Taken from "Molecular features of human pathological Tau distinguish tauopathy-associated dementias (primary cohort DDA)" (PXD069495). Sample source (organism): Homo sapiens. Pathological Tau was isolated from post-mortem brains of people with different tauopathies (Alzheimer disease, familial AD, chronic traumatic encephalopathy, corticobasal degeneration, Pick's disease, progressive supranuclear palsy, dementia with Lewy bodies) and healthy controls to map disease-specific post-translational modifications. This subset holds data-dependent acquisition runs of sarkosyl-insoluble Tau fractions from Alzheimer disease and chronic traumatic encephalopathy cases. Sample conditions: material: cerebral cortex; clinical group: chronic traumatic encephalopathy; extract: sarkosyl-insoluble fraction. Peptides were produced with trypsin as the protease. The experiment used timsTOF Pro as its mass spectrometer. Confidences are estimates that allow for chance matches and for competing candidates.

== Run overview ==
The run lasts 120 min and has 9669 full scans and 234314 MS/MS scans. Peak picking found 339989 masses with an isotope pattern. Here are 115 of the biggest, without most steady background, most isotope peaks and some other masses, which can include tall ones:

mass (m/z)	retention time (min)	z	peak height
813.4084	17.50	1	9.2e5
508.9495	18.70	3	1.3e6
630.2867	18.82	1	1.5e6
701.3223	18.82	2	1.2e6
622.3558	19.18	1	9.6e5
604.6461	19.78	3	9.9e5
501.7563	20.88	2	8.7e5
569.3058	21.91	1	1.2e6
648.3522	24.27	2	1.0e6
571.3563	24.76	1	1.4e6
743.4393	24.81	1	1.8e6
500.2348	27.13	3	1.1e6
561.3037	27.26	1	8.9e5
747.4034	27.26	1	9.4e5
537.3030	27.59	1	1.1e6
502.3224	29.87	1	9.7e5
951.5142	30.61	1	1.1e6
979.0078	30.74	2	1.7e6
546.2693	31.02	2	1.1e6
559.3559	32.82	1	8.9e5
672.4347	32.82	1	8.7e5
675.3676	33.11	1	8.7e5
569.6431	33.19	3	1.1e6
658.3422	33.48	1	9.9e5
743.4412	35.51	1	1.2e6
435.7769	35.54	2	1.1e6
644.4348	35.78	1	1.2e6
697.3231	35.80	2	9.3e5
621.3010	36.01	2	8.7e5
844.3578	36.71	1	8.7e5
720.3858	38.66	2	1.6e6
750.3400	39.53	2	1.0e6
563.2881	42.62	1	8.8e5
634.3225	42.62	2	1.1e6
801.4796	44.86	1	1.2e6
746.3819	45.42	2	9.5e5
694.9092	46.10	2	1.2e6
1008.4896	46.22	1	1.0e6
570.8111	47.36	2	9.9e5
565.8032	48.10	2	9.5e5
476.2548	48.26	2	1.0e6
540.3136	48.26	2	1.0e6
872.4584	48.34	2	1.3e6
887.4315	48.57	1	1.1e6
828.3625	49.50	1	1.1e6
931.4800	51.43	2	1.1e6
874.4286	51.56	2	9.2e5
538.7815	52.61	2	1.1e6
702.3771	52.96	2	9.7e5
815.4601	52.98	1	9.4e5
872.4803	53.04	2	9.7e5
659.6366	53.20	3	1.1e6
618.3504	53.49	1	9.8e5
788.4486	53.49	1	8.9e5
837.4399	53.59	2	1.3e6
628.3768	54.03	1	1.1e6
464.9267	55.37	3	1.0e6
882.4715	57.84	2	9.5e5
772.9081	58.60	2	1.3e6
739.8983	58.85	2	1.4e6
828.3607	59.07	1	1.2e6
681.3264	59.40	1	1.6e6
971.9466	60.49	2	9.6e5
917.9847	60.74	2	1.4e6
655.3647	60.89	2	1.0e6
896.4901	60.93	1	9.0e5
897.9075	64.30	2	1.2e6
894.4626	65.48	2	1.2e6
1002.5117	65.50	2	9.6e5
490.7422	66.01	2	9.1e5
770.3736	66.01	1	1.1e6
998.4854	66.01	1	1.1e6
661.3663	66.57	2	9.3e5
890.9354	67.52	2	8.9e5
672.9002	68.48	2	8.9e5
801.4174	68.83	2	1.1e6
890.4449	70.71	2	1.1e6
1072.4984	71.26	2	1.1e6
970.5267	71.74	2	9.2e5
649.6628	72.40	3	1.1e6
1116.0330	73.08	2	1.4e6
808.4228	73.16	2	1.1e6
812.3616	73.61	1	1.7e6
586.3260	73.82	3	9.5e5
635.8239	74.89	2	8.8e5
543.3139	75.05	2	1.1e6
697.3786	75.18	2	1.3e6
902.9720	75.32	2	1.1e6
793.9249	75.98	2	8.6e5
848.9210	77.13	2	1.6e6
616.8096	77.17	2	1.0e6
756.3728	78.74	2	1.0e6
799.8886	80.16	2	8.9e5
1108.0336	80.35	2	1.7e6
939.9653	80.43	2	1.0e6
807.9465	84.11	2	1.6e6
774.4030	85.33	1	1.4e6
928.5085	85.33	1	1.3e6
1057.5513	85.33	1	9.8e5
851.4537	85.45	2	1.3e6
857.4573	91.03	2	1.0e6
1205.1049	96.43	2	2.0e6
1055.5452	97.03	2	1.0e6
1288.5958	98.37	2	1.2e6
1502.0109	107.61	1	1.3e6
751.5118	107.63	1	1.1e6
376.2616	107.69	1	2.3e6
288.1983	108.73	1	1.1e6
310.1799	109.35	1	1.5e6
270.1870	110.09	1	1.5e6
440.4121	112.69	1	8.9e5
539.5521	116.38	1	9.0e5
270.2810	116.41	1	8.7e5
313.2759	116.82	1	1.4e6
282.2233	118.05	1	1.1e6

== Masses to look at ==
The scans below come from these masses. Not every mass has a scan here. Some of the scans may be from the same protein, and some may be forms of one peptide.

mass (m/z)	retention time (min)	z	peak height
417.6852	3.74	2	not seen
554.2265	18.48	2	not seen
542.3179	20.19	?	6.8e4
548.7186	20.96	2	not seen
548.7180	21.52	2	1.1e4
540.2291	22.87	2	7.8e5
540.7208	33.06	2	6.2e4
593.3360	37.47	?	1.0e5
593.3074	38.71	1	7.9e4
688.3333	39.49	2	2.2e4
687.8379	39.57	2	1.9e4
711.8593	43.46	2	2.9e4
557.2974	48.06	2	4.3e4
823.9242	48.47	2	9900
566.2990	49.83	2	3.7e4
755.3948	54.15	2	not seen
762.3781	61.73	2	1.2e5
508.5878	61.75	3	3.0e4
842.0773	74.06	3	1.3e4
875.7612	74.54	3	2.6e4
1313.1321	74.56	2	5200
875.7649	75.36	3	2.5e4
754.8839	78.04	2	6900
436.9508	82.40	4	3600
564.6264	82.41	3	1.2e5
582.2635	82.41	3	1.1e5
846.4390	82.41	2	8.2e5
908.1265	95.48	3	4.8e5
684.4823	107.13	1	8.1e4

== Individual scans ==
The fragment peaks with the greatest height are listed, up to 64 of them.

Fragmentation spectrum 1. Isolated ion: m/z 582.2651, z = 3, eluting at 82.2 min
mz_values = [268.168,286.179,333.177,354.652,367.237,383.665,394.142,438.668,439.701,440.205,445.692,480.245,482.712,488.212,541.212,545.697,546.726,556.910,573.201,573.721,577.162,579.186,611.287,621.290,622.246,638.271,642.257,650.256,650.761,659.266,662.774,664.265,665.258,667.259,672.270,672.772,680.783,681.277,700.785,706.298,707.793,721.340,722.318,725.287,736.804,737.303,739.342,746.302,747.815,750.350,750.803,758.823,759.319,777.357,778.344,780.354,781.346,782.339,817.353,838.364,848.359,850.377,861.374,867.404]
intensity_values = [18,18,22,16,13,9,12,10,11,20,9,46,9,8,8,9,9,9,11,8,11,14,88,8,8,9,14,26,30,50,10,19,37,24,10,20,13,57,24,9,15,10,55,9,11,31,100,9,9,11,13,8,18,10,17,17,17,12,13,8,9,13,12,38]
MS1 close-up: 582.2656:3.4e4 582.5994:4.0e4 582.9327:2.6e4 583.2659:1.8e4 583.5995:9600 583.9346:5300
Call: ALTVPELTQQMFDAK and an iron(III) ion in place of three protons (+52.911 Da), position not fixed by the fragments
Probability: 90%
From: Tubulin beta-4A chain (TUBB4A, P04350) (or a close relative)
Peaks accounted for: 333.18 (y3) | 480.25 (y4) | 611.29 (y5) | 739.34 (y6) | 867.40 (y7) | 680.78 (y11^2+) | 286.18 (b3) | 721.34 (y6-H2O) | 722.32 (y6-NH3) | 850.38 (y7-NH3) | 672.27 (y11-NH3^2+) | 268.17 (b3-H2O) | 367.24 (b4-H2O) | 759.32 (b7-H2O) | 394.14 (int MFD)

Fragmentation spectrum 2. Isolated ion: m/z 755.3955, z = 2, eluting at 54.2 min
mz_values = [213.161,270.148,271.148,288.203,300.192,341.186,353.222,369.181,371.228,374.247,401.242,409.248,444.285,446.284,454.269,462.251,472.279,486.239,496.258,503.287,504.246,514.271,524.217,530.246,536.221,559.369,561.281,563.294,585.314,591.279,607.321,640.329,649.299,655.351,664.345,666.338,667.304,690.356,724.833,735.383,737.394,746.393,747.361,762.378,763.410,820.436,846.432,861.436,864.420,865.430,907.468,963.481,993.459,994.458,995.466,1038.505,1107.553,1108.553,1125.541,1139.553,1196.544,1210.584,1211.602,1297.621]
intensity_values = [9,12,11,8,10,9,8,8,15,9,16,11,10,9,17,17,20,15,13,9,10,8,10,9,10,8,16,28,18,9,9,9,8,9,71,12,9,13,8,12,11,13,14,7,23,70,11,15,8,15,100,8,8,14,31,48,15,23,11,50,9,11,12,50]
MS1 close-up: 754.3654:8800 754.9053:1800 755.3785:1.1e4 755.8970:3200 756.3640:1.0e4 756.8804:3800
Call: LVSATMSGVTTC[Propionamide]LR
Probability: 99%
From: Tubulin beta-4A chain (TUBB4A, P04350) (or a close relative)
Peaks accounted for: 288.20 (y2) | 462.25 (y3) | 563.29 (y4) | 664.35 (y5) | 763.41 (y6) | 820.44 (y7) | 907.47 (y8) | 1038.51 (y9) | 1139.55 (y10) | 1210.58 (y11) | 1297.62 (y12) | 213.16 (b2) | 300.19 (b3) | 371.23 (b4) | 472.28 (b5) | 690.36 (b7) | 747.36 (b8) | 846.43 (b9) | 561.28 (y10-H2O^2+) | 353.22 (b4-H2O) | 454.27 (b5-H2O) | 585.31 (b6-H2O) | 746.39 (precursor-H2O^2+)

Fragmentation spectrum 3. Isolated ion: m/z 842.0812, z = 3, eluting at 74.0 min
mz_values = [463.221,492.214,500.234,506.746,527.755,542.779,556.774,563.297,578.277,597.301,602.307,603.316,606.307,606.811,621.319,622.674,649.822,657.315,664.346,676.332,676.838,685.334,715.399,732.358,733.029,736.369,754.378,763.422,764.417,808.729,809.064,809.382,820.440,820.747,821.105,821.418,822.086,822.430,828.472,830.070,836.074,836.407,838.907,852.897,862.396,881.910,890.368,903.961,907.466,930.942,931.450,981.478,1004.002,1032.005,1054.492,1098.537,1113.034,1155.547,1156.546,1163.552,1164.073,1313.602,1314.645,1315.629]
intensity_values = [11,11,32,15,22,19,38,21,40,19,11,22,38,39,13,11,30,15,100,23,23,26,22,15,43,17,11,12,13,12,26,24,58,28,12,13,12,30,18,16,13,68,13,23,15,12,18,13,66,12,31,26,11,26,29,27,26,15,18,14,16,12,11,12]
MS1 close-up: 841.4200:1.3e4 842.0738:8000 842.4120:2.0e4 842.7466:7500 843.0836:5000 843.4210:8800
Compared with scan 2, the neutral mass is about 1014.45 Da heavier. The peaks in common include scan 2's y4, y5, y6, y7 and y8.
Call: TPTYGDLNHLVSATM[Oxidation]SGVTTC[Propionamide]LR
Probability: 99%
From: Tubulin beta-4A chain (TUBB4A, P04350) (or a close relative)
Peaks accounted for: 563.30 (y4) | 664.35 (y5) | 763.42 (y6) | 820.44 (y7) | 907.47 (y8) | 1054.49 (y9) | 527.76 (y9^2+) | 1155.55 (y10) | 578.28 (y10^2+) | 1313.60 (y12) | 657.32 (y12^2+) | 1113.03 (y20^2+) | 1163.55 (y21^2+) | 463.22 (b4) | 862.40 (b8) | 500.23 (b9^2+) | 556.77 (b10^2+) | 606.31 (b11^2+) | 649.82 (b12^2+) | 685.33 (b13^2+) | 809.38 (b15^2+) | 852.90 (b16^2+) | 930.94 (b18^2+) | 981.48 (b19^2+) | 1032.01 (b20^2+) | 754.38 (y14-H2O^2+) | 597.30 (b11-H2O^2+) | 676.33 (b13-H2O^2+) | 676.84 (b13-NH3^2+) | 820.75 (precursor-CH4SO^3+) | 836.07 (precursor-H2O^3+) | 836.41 (precursor-NH3^3+) | 606.81 (b11^2+ iso1) | 1156.55 (y10 iso1)

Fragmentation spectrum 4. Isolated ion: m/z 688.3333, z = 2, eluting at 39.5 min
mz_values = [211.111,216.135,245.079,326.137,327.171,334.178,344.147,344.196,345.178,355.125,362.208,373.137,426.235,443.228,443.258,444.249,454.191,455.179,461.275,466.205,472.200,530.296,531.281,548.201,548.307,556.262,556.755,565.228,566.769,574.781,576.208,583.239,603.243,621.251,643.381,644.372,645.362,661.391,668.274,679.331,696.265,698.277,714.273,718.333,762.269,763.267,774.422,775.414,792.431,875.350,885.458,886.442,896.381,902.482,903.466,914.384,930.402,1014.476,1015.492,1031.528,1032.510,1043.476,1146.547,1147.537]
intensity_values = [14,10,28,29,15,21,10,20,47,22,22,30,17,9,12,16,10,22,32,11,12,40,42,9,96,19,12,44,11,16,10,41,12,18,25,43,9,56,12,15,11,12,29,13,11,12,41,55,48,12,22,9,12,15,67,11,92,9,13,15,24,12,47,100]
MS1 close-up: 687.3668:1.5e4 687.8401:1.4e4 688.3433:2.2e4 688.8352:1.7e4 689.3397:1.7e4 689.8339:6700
Call: no reliable match

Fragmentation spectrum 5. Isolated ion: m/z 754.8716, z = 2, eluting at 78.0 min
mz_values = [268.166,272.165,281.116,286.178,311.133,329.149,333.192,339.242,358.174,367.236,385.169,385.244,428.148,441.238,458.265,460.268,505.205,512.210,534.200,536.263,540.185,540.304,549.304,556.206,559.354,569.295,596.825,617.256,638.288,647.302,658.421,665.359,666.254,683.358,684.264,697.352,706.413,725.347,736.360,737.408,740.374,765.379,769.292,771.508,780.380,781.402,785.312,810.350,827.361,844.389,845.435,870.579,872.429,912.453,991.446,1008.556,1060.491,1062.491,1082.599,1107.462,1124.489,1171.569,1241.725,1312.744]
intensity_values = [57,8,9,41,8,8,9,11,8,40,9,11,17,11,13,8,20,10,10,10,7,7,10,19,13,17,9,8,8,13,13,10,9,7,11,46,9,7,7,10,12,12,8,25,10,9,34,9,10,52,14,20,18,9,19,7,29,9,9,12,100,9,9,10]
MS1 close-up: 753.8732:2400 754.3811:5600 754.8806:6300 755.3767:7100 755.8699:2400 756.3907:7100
Call: ALTVPELTQQM[Oxidation]FD
Probability: 99%
From: Tubulin beta-4A chain (TUBB4A, P04350) (or a close relative)
Peaks accounted for: 281.12 (y2) | 428.15 (y3) | 556.21 (y4) | 684.26 (y5) | 785.31 (y6) | 1124.49 (y9) | 286.18 (b3) | 385.24 (b4) | 666.25 (y5-H2O) | 1060.49 (y9-CH4SO) | 1107.46 (y9-NH3) | 268.17 (b3-H2O) | 367.24 (b4-H2O) | 706.41 (b7-H2O) | 358.17 (int TQQ) | 505.21 (int TQQM[Oxidation]) | 569.30 (int PELTQ) | 697.35 (int PELTQQ)

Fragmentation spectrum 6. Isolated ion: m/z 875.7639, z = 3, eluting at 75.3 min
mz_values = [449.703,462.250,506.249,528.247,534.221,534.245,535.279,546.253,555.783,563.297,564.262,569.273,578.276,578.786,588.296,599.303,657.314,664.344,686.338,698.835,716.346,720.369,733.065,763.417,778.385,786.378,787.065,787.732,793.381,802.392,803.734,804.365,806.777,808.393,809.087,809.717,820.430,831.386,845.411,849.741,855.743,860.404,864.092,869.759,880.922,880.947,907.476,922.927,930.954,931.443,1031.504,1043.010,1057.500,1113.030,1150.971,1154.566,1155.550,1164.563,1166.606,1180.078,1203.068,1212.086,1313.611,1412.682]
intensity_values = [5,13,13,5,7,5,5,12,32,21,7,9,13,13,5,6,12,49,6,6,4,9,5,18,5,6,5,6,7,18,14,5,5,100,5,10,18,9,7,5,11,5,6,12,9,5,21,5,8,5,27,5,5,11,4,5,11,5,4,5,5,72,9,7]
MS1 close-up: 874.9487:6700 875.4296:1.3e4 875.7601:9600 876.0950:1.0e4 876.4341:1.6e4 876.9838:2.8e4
Relative to scan 3, this peptide measures about 101.05 Da heavier. Recurring here: that scan's y6, y7, y8, y10, y10^2+, y12, y12^2+ and y20^2+. Shifted by that mass: scan 3's b4 to 564.26 (b5 here).
Call: TTPTYGDLNHLVSATM[Oxidation]SGVTTC[Propionamide]LR
Probability: 99%
From: Tubulin beta-4A chain (TUBB4A, P04350) (or a close relative)
Peaks accounted for: 462.25 (y3) | 563.30 (y4) | 664.34 (y5) | 763.42 (y6) | 820.43 (y7) | 907.48 (y8) | 1155.55 (y10) | 578.28 (y10^2+) | 1313.61 (y12) | 657.31 (y12^2+) | 1412.68 (y13) | 1031.50 (y19^2+) | 1113.03 (y20^2+) | 1212.09 (y22^2+) | 808.39 (y22^3+) | 564.26 (b5) | 786.38 (b15^2+) | 569.27 (y10-H2O^2+) | 1154.57 (y21-H2O^2+) | 1203.07 (y22-H2O^2+) | 546.25 (b5-H2O) | 831.39 (b8-H2O) | 922.93 (b18-H2O^2+) | 869.76 (precursor-H2O^3+) | 534.22 (int PTYGD)

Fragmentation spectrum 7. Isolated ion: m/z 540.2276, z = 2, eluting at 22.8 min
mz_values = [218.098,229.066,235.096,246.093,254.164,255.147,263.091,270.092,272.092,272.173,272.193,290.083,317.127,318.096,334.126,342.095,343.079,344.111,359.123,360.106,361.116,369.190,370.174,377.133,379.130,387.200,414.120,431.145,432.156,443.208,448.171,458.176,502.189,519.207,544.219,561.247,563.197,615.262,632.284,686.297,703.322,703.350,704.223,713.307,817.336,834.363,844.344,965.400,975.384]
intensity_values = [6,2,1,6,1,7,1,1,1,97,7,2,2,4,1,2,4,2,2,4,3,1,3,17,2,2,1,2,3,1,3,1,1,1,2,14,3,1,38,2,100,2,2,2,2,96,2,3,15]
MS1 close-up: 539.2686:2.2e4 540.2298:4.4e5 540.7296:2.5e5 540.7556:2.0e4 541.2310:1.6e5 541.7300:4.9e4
Call: NMMAAC[Propionamide]DPR
Probability: 99%
From: Tubulin beta-4A chain (TUBB4A, P04350) (or a close relative)
Peaks accounted for: 272.17 (y2) | 387.20 (y3) | 561.25 (y4) | 632.28 (y5) | 703.32 (y6) | 834.36 (y7) | 965.40 (y8) | 246.09 (b2) | 377.13 (b3) | 448.17 (b4) | 519.21 (b5) | 254.16 (y2-H2O) | 255.15 (y2-NH3) | 369.19 (y3-H2O) | 370.17 (y3-NH3) | 544.22 (y4-NH3) | 615.26 (y5-NH3) | 686.30 (y6-NH3) | 817.34 (y7-NH3) | 229.07 (b2-NH3) | 359.12 (b3-H2O) | 360.11 (b3-NH3) | 431.15 (b4-NH3) | 218.10 (a2) | 235.10 (int MM-CO) | 263.09 (int MM) | 290.08 (int C[Propionamide]D) | 317.13 (int AAC[Propionamide]) | 334.13 (int MMA) | 432.16 (int AAC[Propionamide]D)

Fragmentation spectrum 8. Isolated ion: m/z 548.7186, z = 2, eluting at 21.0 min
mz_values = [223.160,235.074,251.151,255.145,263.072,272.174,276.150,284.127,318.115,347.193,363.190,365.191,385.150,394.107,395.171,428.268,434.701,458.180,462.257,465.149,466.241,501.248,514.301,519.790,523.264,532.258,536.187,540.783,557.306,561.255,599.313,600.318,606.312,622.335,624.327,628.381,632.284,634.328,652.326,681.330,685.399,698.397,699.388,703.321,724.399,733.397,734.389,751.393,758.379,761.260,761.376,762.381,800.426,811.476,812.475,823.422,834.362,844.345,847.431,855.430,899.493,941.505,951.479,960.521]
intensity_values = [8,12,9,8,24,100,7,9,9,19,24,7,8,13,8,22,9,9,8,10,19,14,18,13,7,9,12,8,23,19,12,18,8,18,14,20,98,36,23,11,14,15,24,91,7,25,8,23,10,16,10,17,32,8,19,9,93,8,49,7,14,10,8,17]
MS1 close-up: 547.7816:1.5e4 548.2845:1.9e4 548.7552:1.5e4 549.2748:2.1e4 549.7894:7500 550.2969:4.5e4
Compared with scan 7, the neutral mass is about 16.98 Da heavier. Shared peaks include that scan's y2, y4, y5, y6 and y7. Moved by the same mass: that scan's b2 to 263.07, b3 to 394.11, b4 to 465.15, b5 to 536.19.
Call: N[Deamidated]M[Oxidation]MAAC[Propionamide]DPR
Probability: 99%
From: Tubulin beta-4A chain (TUBB4A, P04350) (or a close relative)
Peaks accounted for: 272.17 (y2) | 561.26 (y4) | 632.28 (y5) | 703.32 (y6) | 834.36 (y7) | 263.07 (b2) | 394.11 (b3) | 465.15 (b4) | 536.19 (b5) | 255.15 (y2-NH3) | 761.26 (b7-CH4SO) | 235.07 (a2)

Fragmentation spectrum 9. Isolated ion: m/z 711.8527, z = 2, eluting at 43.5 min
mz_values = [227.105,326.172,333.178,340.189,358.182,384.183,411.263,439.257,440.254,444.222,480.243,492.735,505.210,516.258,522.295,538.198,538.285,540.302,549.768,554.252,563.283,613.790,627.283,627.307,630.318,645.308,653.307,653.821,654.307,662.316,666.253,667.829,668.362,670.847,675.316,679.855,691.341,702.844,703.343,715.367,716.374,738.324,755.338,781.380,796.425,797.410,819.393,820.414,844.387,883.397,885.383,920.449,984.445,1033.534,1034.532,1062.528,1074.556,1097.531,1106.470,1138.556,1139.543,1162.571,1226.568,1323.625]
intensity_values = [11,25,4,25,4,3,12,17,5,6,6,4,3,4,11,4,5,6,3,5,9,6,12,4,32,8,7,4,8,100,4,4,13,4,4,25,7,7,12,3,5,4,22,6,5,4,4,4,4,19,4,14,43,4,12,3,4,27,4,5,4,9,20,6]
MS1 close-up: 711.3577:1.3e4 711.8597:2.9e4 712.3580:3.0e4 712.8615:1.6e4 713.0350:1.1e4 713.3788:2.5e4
Call: VPELTQQM[Oxidation]FDAK
Probability: 99%
From: Tubulin beta-4A chain (TUBB4A, P04350) (or a close relative)
Peaks accounted for: 333.18 (y3) | 480.24 (y4) | 627.28 (y5) | 755.34 (y6) | 883.40 (y7) | 984.45 (y8) | 1097.53 (y9) | 1226.57 (y10) | 613.79 (y10^2+) | 1323.63 (y11) | 662.32 (y11^2+) | 326.17 (b3) | 439.26 (b4) | 540.30 (b5) | 668.36 (b6) | 796.43 (b7) | 563.28 (y5-CH4SO) | 691.34 (y6-CH4SO) | 920.45 (y8-CH4SO) | 1033.53 (y9-CH4SO) | 1162.57 (y10-CH4SO) | 630.32 (y11-CH4SO^2+) | 653.31 (y11-H2O^2+) | 522.30 (b5-H2O) | 411.26 (a4) | 679.86 (precursor-CH4SO^2+) | 702.84 (precursor-H2O^2+) | 703.34 (precursor-NH3^2+) | 227.11 (int PE) | 340.19 (int PEL) | 505.21 (int TQQM[Oxidation]) | 538.20 (int QM[Oxidation]FD)

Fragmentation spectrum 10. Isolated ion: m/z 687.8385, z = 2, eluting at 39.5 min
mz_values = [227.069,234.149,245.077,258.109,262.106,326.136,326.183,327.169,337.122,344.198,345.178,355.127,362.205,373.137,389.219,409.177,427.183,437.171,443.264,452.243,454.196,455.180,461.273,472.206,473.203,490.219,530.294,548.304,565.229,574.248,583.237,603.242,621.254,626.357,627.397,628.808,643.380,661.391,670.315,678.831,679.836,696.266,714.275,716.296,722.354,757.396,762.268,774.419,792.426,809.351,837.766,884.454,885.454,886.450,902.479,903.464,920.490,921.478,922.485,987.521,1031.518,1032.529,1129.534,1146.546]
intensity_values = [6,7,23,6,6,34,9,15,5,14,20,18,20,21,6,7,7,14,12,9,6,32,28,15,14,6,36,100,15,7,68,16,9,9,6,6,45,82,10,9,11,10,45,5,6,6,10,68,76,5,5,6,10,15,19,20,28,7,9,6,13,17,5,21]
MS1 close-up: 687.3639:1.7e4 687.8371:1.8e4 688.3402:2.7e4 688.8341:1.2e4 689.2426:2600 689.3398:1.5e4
Call: EVDE[Dehydrated]QMLSVQSK
Probability: 65%
Close rivals: EVD[Dehydrated]EQMLSVQSK - 25%
These differ only in where the modification sits.
From: Tubulin beta-4A chain (TUBB4A, P04350)
Fragments explained for the first candidate: 234.15 (y2) | 362.21 (y3) | 461.27 (y4) | 548.30 (y5) | 661.39 (y6) | 792.43 (y7) | 920.49 (y8) | 1031.52 (y9) | 1146.55 (y10) | 455.18 (b4) | 583.24 (b5) | 714.28 (b6) | 344.20 (y3-H2O) | 345.18 (y3-NH3) | 443.26 (y4-H2O) | 530.29 (y5-H2O) | 643.38 (y6-H2O) | 774.42 (y7-H2O) | 902.48 (y8-H2O) | 903.46 (y8-NH3) | 1129.53 (y10-NH3) | 326.14 (b3-H2O) | 437.17 (b4-H2O) | 565.23 (b5-H2O) | 696.27 (b6-H2O) | 809.35 (b7-H2O) | 427.18 (a4) | 678.83 (precursor-H2O^2+) | 355.13 (int DE[Dehydrated]Q) | 454.20 (int VDE[Dehydrated]Q)

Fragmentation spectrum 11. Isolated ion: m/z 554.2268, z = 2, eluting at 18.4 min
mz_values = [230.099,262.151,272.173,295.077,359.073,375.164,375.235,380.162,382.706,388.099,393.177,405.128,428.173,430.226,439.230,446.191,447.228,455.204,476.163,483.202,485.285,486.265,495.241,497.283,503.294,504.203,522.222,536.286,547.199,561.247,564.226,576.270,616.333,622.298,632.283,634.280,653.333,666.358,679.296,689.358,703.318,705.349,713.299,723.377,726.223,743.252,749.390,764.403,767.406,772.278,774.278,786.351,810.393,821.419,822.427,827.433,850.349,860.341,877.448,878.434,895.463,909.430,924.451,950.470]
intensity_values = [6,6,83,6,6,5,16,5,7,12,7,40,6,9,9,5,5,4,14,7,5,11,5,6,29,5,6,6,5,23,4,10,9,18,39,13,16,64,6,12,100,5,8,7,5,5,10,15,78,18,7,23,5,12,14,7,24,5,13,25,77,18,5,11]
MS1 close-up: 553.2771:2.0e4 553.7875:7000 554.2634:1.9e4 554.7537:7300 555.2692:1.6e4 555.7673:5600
Against scan 7, this peptide measures about 28.00 Da heavier. Shared peaks include that scan's y2, y4, y5 and y6. Moved by the same mass: that scan's b3 to 405.13, b4 to 476.16, b5 to 547.20.
Call: [Formyl]-NMMAAC[Propionamide]DPR
Probability: 85%
From: Tubulin beta-4A chain (TUBB4A, P04350) (or a close relative)
Peaks accounted for: 272.17 (y2) | 561.25 (y4) | 632.28 (y5) | 703.32 (y6) | 483.20 (y8^2+) | 405.13 (b3) | 476.16 (b4) | 547.20 (b5) | 388.10 (b3-NH3)

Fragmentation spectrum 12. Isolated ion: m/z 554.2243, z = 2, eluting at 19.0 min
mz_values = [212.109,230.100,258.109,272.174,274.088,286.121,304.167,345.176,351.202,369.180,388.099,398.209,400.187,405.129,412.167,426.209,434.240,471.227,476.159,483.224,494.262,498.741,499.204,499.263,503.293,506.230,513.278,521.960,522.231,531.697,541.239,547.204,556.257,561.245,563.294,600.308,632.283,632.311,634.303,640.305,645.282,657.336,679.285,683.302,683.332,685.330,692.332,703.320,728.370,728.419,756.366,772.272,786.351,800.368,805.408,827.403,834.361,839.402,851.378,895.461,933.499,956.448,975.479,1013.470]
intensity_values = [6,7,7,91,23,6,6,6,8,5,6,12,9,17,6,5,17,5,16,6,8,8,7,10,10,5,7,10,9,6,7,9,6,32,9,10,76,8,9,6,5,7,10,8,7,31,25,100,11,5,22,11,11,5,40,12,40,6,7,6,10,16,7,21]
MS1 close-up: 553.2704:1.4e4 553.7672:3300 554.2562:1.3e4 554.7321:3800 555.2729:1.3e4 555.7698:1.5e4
Same precursor as scan 11. Recurring here: that scan's b3, b4, b5, y2, y4, y5 and y6.
Call: [Formyl]-NMMAAC[Propionamide]DPR
Probability: 85%
From: Tubulin beta-4A chain (TUBB4A, P04350) (or a close relative)
Peaks accounted for: 272.17 (y2) | 561.25 (y4) | 632.28 (y5) | 703.32 (y6) | 834.36 (y7) | 274.09 (b2) | 405.13 (b3) | 476.16 (b4) | 547.20 (b5) | 388.10 (b3-NH3)

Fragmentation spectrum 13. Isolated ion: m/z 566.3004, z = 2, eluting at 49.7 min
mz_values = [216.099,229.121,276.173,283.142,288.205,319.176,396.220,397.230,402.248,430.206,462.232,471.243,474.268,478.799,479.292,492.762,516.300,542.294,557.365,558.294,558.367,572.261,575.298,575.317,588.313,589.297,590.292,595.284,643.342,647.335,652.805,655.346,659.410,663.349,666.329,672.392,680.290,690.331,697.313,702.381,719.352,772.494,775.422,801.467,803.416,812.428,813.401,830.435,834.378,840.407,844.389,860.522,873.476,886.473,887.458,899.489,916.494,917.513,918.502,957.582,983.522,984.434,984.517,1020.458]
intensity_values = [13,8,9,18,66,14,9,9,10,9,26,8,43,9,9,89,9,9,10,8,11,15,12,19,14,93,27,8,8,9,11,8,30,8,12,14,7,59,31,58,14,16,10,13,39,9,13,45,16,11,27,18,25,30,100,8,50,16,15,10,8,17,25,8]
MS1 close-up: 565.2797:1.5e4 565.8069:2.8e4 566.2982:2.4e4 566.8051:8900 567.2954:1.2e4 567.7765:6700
Call: FPGQLN[Deamidated]ADLR
Probability: 99%
From: Tubulin beta-4A chain (TUBB4A, P04350) (or a close relative)
Peaks accounted for: 288.21 (y2) | 474.27 (y4) | 589.30 (y5) | 702.38 (y6) | 830.44 (y7) | 887.46 (y8) | 984.52 (y9) | 492.76 (y9^2+) | 430.21 (b4) | 844.39 (b8) | 812.43 (y7-H2O) | 229.12 (int LN[Deamidated]) | 283.14 (int PGQ)

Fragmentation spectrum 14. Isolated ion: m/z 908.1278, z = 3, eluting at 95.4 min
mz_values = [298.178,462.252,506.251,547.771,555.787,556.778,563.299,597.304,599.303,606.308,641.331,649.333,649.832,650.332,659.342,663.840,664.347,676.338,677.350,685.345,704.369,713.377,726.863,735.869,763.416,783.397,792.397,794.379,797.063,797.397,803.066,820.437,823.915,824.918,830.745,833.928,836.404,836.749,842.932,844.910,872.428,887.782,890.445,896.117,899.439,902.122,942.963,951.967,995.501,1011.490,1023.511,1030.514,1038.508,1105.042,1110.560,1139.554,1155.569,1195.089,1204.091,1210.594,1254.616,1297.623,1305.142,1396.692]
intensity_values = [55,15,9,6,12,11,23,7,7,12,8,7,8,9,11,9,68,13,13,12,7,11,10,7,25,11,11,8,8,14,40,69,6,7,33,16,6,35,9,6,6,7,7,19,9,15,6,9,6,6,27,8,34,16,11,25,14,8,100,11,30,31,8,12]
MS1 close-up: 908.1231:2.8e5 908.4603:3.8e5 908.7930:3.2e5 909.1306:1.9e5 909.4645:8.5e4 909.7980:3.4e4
Relative to scan 2, the neutral mass is about 1212.59 Da heavier. The peaks in common include scan 2's y4, y5, y6, y7, y9, y10, y11 and y12.
Call: LTTPTYGDLNHLVSATMSGVTTC[Propionamide]LR
Probability: 99%
From: Tubulin beta-4A chain (TUBB4A, P04350) (or a close relative)
Peaks accounted for: 462.25 (y3) | 563.30 (y4) | 664.35 (y5) | 763.42 (y6) | 820.44 (y7) | 1038.51 (y9) | 1139.55 (y10) | 1210.59 (y11) | 1297.62 (y12) | 1396.69 (y13) | 823.92 (y15^2+) | 1023.51 (y19^2+) | 1105.04 (y20^2+) | 1155.57 (y21^2+) | 1204.09 (y22^2+) | 803.07 (y22^3+) | 1254.62 (y23^2+) | 836.75 (y23^3+) | 1305.14 (y24^2+) | 677.35 (b6) | 663.84 (b12^2+) | 713.38 (b13^2+) | 842.93 (b16^2+) | 951.97 (b18^2+) | 890.45 (y8-NH3) | 872.43 (y16-NH3^2+) | 1195.09 (y22-H2O^2+) | 298.18 (b3-H2O) | 659.34 (b6-H2O) | 704.37 (b13-H2O^2+) | 783.40 (b15-H2O^2+) | 833.93 (b16-H2O^2+) | 899.44 (b17-H2O^2+) | 942.96 (b18-H2O^2+) | 902.12 (precursor-H2O^3+)

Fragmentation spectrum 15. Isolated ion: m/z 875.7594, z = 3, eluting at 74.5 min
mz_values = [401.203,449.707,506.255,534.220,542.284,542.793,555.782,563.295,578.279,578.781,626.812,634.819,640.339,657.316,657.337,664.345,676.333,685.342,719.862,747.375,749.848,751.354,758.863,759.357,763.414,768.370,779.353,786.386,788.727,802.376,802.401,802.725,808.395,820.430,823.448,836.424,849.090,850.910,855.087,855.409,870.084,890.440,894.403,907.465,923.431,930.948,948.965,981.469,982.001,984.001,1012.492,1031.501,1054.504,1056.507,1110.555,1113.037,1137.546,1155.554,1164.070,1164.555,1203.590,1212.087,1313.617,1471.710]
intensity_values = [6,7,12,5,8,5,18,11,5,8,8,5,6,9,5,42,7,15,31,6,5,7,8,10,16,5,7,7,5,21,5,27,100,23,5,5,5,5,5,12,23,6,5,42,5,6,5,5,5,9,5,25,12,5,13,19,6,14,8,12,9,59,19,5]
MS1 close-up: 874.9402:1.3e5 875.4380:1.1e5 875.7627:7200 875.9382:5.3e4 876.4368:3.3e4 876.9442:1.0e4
The same precursor as scan 6. Shared peaks include scan 6's y10, y10^2+, y12, y12^2+, y19^2+, y20^2+, y22^2+ and y22^3+.
Call: TTPTYGDLNHLVSATM[Oxidation]SGVTTC[Propionamide]LR
Probability: 90%
From: Tubulin beta-4A chain (TUBB4A, P04350) (or a close relative)
Peaks accounted for: 563.30 (y4) | 664.35 (y5) | 763.41 (y6) | 820.43 (y7) | 907.47 (y8) | 1054.50 (y9) | 1155.55 (y10) | 578.28 (y10^2+) | 1313.62 (y12) | 657.32 (y12^2+) | 1031.50 (y19^2+) | 1113.04 (y20^2+) | 1212.09 (y22^2+) | 808.40 (y22^3+) | 401.20 (b4) | 786.39 (b15^2+) | 981.47 (b19^2+) | 890.44 (y8-NH3) | 1137.55 (y10-H2O) | 850.91 (b16-H2O^2+) | 923.43 (b18-NH3^2+) | 870.08 (precursor-NH3^3+) | 534.22 (int PTYGD)

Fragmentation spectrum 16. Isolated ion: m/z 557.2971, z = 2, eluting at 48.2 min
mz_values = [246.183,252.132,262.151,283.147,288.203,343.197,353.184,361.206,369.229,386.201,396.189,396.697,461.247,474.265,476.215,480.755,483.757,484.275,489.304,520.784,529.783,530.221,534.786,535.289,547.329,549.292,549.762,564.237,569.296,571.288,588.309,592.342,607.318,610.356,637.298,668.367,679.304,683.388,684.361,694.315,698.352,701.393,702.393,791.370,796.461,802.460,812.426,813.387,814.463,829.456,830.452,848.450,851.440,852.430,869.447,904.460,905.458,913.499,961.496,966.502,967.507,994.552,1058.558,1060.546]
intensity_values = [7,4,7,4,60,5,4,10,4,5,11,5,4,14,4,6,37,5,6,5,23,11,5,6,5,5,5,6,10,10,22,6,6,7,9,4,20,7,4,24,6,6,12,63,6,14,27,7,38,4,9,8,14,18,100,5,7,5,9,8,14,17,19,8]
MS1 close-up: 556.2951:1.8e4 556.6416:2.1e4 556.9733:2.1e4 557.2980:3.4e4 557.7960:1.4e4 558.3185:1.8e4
Call: FPGQ[Ammonia-loss]LNADLR
Probability: 35%
From: Tubulin beta-4A chain (TUBB4A, P04350) (or a close relative), if the peptide is right
Peaks accounted for: 288.20 (y2) | 474.27 (y4) | 588.31 (y5) | 701.39 (y6) | 812.43 (y7) | 869.45 (y8) | 966.50 (y9) | 483.76 (y9^2+) | 386.20 (y3-NH3) | 571.29 (y5-NH3) | 683.39 (y6-H2O) | 684.36 (y6-NH3) | 851.44 (y8-H2O) | 694.32 (b7-NH3) | 396.19 (int GQ[Ammonia-loss]LN)

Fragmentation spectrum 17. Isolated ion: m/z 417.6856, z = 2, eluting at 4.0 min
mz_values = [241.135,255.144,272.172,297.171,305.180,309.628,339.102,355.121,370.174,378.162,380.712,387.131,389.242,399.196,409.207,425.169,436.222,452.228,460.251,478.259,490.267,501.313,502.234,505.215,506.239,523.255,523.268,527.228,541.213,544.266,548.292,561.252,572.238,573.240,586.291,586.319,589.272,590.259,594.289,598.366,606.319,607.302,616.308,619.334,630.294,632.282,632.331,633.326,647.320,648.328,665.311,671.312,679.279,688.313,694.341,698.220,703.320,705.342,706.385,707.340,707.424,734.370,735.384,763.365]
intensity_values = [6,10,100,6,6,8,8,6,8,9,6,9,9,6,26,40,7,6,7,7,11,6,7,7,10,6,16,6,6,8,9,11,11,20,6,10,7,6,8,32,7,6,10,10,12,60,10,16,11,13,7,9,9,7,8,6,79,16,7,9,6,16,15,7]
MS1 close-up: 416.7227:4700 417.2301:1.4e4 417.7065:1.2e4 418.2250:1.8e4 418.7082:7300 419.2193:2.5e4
Against scan 7, this peptide measures about 245.08 Da lighter. Shared peaks include scan 7's y2, y4, y5 and y6.
Call: MAAC[Propionamide]DPR
Probability: 95%
From: Tubulin beta-4A chain (TUBB4A, P04350) (or a close relative)
Peaks accounted for: 272.17 (y2) | 561.25 (y4) | 632.28 (y5) | 703.32 (y6) | 255.14 (y2-NH3) | 370.17 (y3-NH3) | 387.13 (int C[Propionamide]DP)

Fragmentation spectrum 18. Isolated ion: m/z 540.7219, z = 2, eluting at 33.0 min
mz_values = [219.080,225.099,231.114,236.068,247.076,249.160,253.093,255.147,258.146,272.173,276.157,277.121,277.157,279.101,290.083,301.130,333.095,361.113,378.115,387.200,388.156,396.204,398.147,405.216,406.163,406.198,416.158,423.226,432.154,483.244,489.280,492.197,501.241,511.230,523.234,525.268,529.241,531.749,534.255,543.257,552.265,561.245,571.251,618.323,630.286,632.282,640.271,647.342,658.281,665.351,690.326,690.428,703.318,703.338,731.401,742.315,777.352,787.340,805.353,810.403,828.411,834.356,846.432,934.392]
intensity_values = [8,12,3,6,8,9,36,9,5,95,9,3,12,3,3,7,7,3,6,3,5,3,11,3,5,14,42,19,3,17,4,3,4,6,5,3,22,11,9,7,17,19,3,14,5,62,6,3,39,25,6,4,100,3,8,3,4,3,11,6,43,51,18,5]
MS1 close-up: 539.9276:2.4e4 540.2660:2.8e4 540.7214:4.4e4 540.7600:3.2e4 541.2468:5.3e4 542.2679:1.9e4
Against scan 7, this peptide measures about 0.99 Da heavier. The peaks in common include scan 7's y2, y3, y4, y5, y6 and y7. Shifted by that mass: that scan's b2 to 247.08, b3 to 378.12.
Call: N[Deamidated]MMAAC[Propionamide]DPR
Probability: 98%
From: Tubulin beta-4A chain (TUBB4A, P04350) (or a close relative)
Peaks accounted for: 272.17 (y2) | 387.20 (y3) | 561.25 (y4) | 632.28 (y5) | 703.32 (y6) | 834.36 (y7) | 247.08 (b2) | 378.12 (b3) | 255.15 (y2-NH3) | 219.08 (a2) | 290.08 (int C[Propionamide]D) | 432.15 (int AAC[Propionamide]D)

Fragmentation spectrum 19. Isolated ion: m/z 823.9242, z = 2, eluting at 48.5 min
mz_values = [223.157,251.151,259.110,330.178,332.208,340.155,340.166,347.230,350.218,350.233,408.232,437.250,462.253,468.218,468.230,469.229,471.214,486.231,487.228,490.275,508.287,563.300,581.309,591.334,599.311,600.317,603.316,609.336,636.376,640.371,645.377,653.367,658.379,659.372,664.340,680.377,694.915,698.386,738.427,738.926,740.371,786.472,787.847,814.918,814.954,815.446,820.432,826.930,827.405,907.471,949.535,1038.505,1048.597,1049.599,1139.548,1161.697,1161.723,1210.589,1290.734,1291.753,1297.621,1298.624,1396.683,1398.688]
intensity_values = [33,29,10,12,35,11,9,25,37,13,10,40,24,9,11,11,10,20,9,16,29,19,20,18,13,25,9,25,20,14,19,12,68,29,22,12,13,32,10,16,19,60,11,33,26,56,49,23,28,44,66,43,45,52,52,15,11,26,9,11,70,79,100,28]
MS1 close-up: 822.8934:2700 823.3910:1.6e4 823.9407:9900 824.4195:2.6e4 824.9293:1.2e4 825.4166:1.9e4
Relative to scan 2, the neutral mass is about 137.06 Da heavier. Recurring here: that scan's y4, y5, y7, y8, y9, y10, y11 and y12. Shifted by that mass: that scan's b2 to 350.22 (b3 here), b3 to 437.25 (b4 here), b4 to 508.29 (b5 here), b5 to 609.34 (b6 here), b7 to 827.41 (b8 here).
Call: HLVSATMSGVTTC[Propionamide]LR
Probability: 99%
From: Tubulin beta-4A chain (TUBB4A, P04350) (or a close relative)
Peaks accounted for: 462.25 (y3) | 563.30 (y4) | 664.34 (y5) | 820.43 (y7) | 907.47 (y8) | 1038.51 (y9) | 1139.55 (y10) | 1210.59 (y11) | 1297.62 (y12) | 1396.68 (y13) | 251.15 (b2) | 350.22 (b3) | 437.25 (b4) | 508.29 (b5) | 609.34 (b6) | 740.37 (b7) | 827.41 (b8) | 332.21 (b3-H2O) | 490.28 (b5-H2O) | 591.33 (b6-H2O) | 223.16 (a2) | 814.92 (precursor-H2O^2+) | 1298.62 (y12 iso1)

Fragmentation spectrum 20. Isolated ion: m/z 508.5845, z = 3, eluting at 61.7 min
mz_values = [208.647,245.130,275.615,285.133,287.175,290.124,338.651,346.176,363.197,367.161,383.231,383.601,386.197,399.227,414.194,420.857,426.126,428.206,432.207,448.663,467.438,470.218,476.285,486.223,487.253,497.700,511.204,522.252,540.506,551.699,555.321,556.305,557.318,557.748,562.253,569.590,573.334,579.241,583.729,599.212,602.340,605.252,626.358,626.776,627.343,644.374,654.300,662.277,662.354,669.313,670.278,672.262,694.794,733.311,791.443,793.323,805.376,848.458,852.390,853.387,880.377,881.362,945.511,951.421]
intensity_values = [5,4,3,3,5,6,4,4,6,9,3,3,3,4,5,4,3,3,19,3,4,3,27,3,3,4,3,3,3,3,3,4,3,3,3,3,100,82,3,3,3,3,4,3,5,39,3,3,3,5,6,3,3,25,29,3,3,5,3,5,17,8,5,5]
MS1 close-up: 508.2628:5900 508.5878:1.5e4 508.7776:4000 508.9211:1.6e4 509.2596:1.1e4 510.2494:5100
Call: HFFM[Oxidation]PGFAPLTSR
Probability: 99%
From: Tubulin beta-4A chain (TUBB4A, P04350) (or a close relative)
Peaks accounted for: 363.20 (y3) | 476.29 (y4) | 573.33 (y5) | 287.18 (y5^2+) | 644.37 (y6) | 791.44 (y7) | 848.46 (y8) | 945.51 (y9) | 285.13 (b2) | 432.21 (b3) | 579.24 (b4) | 290.12 (b4^2+) | 338.65 (b5^2+) | 733.31 (b6) | 367.16 (b6^2+) | 880.38 (b7) | 951.42 (b8) | 346.18 (y3-NH3) | 555.32 (y5-H2O) | 556.31 (y5-NH3) | 626.36 (y6-H2O) | 627.34 (y6-NH3) | 414.19 (b3-H2O) | 669.31 (b6-CH4SO) | 852.39 (a7) | 487.25 (precursor-CH4SO^3+) | 383.23 (int APLT) | 399.23 (int PLTS)

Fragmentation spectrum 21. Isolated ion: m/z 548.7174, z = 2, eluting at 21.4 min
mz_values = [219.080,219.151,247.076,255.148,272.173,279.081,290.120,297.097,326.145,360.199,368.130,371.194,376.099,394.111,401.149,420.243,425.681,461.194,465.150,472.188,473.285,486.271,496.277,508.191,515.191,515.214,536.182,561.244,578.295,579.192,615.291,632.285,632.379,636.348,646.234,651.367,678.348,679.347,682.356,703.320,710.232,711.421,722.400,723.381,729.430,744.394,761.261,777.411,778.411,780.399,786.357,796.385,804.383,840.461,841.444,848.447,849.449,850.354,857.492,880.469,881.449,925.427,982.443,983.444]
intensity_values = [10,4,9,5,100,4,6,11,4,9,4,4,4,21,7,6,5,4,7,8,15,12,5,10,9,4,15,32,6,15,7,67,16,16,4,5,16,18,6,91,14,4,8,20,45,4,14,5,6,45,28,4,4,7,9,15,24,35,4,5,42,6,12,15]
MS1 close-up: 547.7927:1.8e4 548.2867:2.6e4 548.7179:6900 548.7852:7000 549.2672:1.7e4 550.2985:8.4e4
The same precursor as scan 8 and at about the same time. A modification may sit on another residue here, which would move the fragments between the two sites. Recurring here: scan 8's b3, b4, b5, y2, y4, y5 and y6.
Call: N[Deamidated]MM[Oxidation]AAC[Propionamide]DPR
Probability: 99%
From: Tubulin beta-4A chain (TUBB4A, P04350) (or a close relative)
Peaks accounted for: 272.17 (y2) | 561.24 (y4) | 632.29 (y5) | 703.32 (y6) | 850.35 (y7) | 425.68 (y7^2+) | 247.08 (b2) | 394.11 (b3) | 465.15 (b4) | 536.18 (b5) | 710.23 (b6) | 255.15 (y2-NH3) | 786.36 (y7-CH4SO) | 376.10 (b3-H2O) | 401.15 (b4-CH4SO) | 472.19 (b5-CH4SO) | 646.23 (b6-CH4SO) | 761.26 (b7-CH4SO) | 219.08 (a2) | 508.19 (a5) | 279.08 (int MM[Oxidation])

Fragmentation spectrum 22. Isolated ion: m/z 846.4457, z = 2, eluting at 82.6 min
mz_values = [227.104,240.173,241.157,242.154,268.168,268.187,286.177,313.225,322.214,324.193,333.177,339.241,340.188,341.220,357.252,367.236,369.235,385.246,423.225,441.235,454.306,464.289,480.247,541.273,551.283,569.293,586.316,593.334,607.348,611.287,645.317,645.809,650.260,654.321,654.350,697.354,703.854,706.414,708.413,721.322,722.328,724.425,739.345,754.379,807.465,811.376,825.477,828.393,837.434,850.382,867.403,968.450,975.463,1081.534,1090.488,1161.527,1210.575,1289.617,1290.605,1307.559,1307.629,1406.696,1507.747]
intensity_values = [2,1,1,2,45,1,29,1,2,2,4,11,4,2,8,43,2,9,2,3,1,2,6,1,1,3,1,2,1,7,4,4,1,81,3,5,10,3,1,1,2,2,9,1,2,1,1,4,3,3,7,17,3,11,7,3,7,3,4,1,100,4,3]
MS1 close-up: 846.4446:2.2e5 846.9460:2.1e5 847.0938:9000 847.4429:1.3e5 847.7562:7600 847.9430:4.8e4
Against scan 1, the neutral mass is about 52.90 Da lighter. Shared peaks include scan 1's b3, y3, y4, y5, y6 and y7. Shifted by that mass, divided by the ion's charge: scan 1's y11^2+ to 654.32.
Call: ALTVPELTQQMFDAK
Probability: 99%
From: Tubulin beta-4A chain (TUBB4A, P04350) (or a close relative)
Peaks accounted for: 333.18 (y3) | 480.25 (y4) | 611.29 (y5) | 739.35 (y6) | 867.40 (y7) | 968.45 (y8) | 1081.53 (y9) | 541.27 (y9^2+) | 1210.58 (y10) | 1307.63 (y11) | 654.32 (y11^2+) | 1406.70 (y12) | 703.85 (y12^2+) | 1507.75 (y13) | 754.38 (y13^2+) | 286.18 (b3) | 385.25 (b4) | 724.43 (b7) | 825.48 (b8) | 850.38 (y7-NH3) | 1289.62 (y11-H2O) | 1290.61 (y11-NH3) | 645.32 (y11-H2O^2+) | 645.81 (y11-NH3^2+) | 268.17 (b3-H2O) | 367.24 (b4-H2O) | 464.29 (b5-H2O) | 593.33 (b6-H2O) | 706.41 (b7-H2O) | 807.47 (b8-H2O) | 357.25 (a4) | 837.43 (precursor-H2O^2+) | 227.10 (int PE) | 340.19 (int PEL) | 441.24 (int PELT) | 569.29 (int PELTQ) | 697.35 (int PELTQQ)

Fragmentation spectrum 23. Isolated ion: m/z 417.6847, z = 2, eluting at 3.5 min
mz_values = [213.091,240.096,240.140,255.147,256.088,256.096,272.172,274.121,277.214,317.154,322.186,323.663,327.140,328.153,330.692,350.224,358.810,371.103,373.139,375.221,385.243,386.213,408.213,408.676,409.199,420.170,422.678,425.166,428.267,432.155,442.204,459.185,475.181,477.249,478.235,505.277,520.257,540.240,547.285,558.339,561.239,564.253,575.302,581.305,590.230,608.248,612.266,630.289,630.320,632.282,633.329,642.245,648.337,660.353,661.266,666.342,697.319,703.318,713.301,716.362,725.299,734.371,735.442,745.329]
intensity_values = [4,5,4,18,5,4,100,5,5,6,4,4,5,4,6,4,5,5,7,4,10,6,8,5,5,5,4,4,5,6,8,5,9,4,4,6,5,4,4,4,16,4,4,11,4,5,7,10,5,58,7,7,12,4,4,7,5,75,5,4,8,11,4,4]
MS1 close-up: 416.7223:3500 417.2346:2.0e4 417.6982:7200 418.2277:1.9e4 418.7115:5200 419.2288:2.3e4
The same precursor as scan 17 and at about the same time. Shared peaks include scan 17's y2, y4, y5 and y6.
Call: MAAC[Propionamide]DPR
Probability: 90%
From: Tubulin beta-4A chain (TUBB4A, P04350) (or a close relative)
Peaks accounted for: 272.17 (y2) | 561.24 (y4) | 632.28 (y5) | 703.32 (y6) | 274.12 (b3) | 255.15 (y2-NH3) | 642.25 (b6-H2O) | 408.68 (precursor-H2O^2+) | 432.16 (int AAC[Propionamide]D)

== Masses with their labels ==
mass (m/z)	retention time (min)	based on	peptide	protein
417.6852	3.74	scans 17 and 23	MAAC[Propionamide]DPR	TUBB4A (or a close relative)
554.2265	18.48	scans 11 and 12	[Formyl]-NMMAAC[Propionamide]DPR	TUBB4A (or a close relative)
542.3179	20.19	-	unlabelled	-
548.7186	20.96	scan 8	N[Deamidated]M[Oxidation]MAAC[Propionamide]DPR	TUBB4A (or a close relative)
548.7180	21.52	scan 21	N[Deamidated]MM[Oxidation]AAC[Propionamide]DPR	TUBB4A (or a close relative)
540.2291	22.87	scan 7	NMMAAC[Propionamide]DPR	TUBB4A (or a close relative)
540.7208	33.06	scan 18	N[Deamidated]MMAAC[Propionamide]DPR	TUBB4A (or a close relative)
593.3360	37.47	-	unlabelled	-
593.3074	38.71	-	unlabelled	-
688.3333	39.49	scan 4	unlabelled	-
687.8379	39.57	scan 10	EVDE[Dehydrated]QMLSVQSK (site uncertain)	TUBB4A
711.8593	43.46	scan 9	VPELTQQM[Oxidation]FDAK	TUBB4A (or a close relative)
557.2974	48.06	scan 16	FPGQ[Ammonia-loss]LNADLR (only a guess)	TUBB4A (or a close relative), if the peptide is right
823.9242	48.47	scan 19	HLVSATMSGVTTC[Propionamide]LR	TUBB4A (or a close relative)
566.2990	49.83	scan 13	FPGQLN[Deamidated]ADLR	TUBB4A (or a close relative)
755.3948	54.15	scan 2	LVSATMSGVTTC[Propionamide]LR	TUBB4A (or a close relative)
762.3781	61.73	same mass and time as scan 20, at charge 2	HFFM[Oxidation]PGFAPLTSR	TUBB4A (or a close relative)
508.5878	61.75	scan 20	HFFM[Oxidation]PGFAPLTSR	TUBB4A (or a close relative)
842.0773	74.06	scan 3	TPTYGDLNHLVSATM[Oxidation]SGVTTC[Propionamide]LR	TUBB4A (or a close relative)
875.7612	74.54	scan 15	TTPTYGDLNHLVSATM[Oxidation]SGVTTC[Propionamide]LR	TUBB4A (or a close relative)
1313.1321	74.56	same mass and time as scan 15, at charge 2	TTPTYGDLNHLVSATM[Oxidation]SGVTTC[Propionamide]LR	TUBB4A (or a close relative)
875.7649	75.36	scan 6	TTPTYGDLNHLVSATM[Oxidation]SGVTTC[Propionamide]LR	TUBB4A (or a close relative)
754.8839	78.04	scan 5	ALTVPELTQQM[Oxidation]FD	TUBB4A (or a close relative)
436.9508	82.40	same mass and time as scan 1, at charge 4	ALTVPELTQQMFDAK, carrying an iron(III) ion in place of three protons (+52.911 Da) at an undetermined site	TUBB4A (or a close relative)
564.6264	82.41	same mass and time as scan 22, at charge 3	ALTVPELTQQMFDAK	TUBB4A (or a close relative)
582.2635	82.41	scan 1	ALTVPELTQQMFDAK with an iron(III) ion in place of three protons (+52.911 Da); the site is not settled	TUBB4A (or a close relative)
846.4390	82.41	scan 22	ALTVPELTQQMFDAK	TUBB4A (or a close relative)
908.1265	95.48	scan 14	LTTPTYGDLNHLVSATMSGVTTC[Propionamide]LR	TUBB4A (or a close relative)
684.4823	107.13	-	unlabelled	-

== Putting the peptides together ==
- Scans 1, 2, 3, 5, 6, 7, 8, 9, 10, 11, 12, 13, 14, 15, 17, 18, 19, 20, 21, 22 and 23: 13 peptides of Tubulin beta-4A chain (TUBB4A, P04350). These scans cover residues 217-251, 264-276, 283-306 and 325-336 of its 444 residues. 12 of the peptides could also come from a close relative. Scan 16 may belong here too.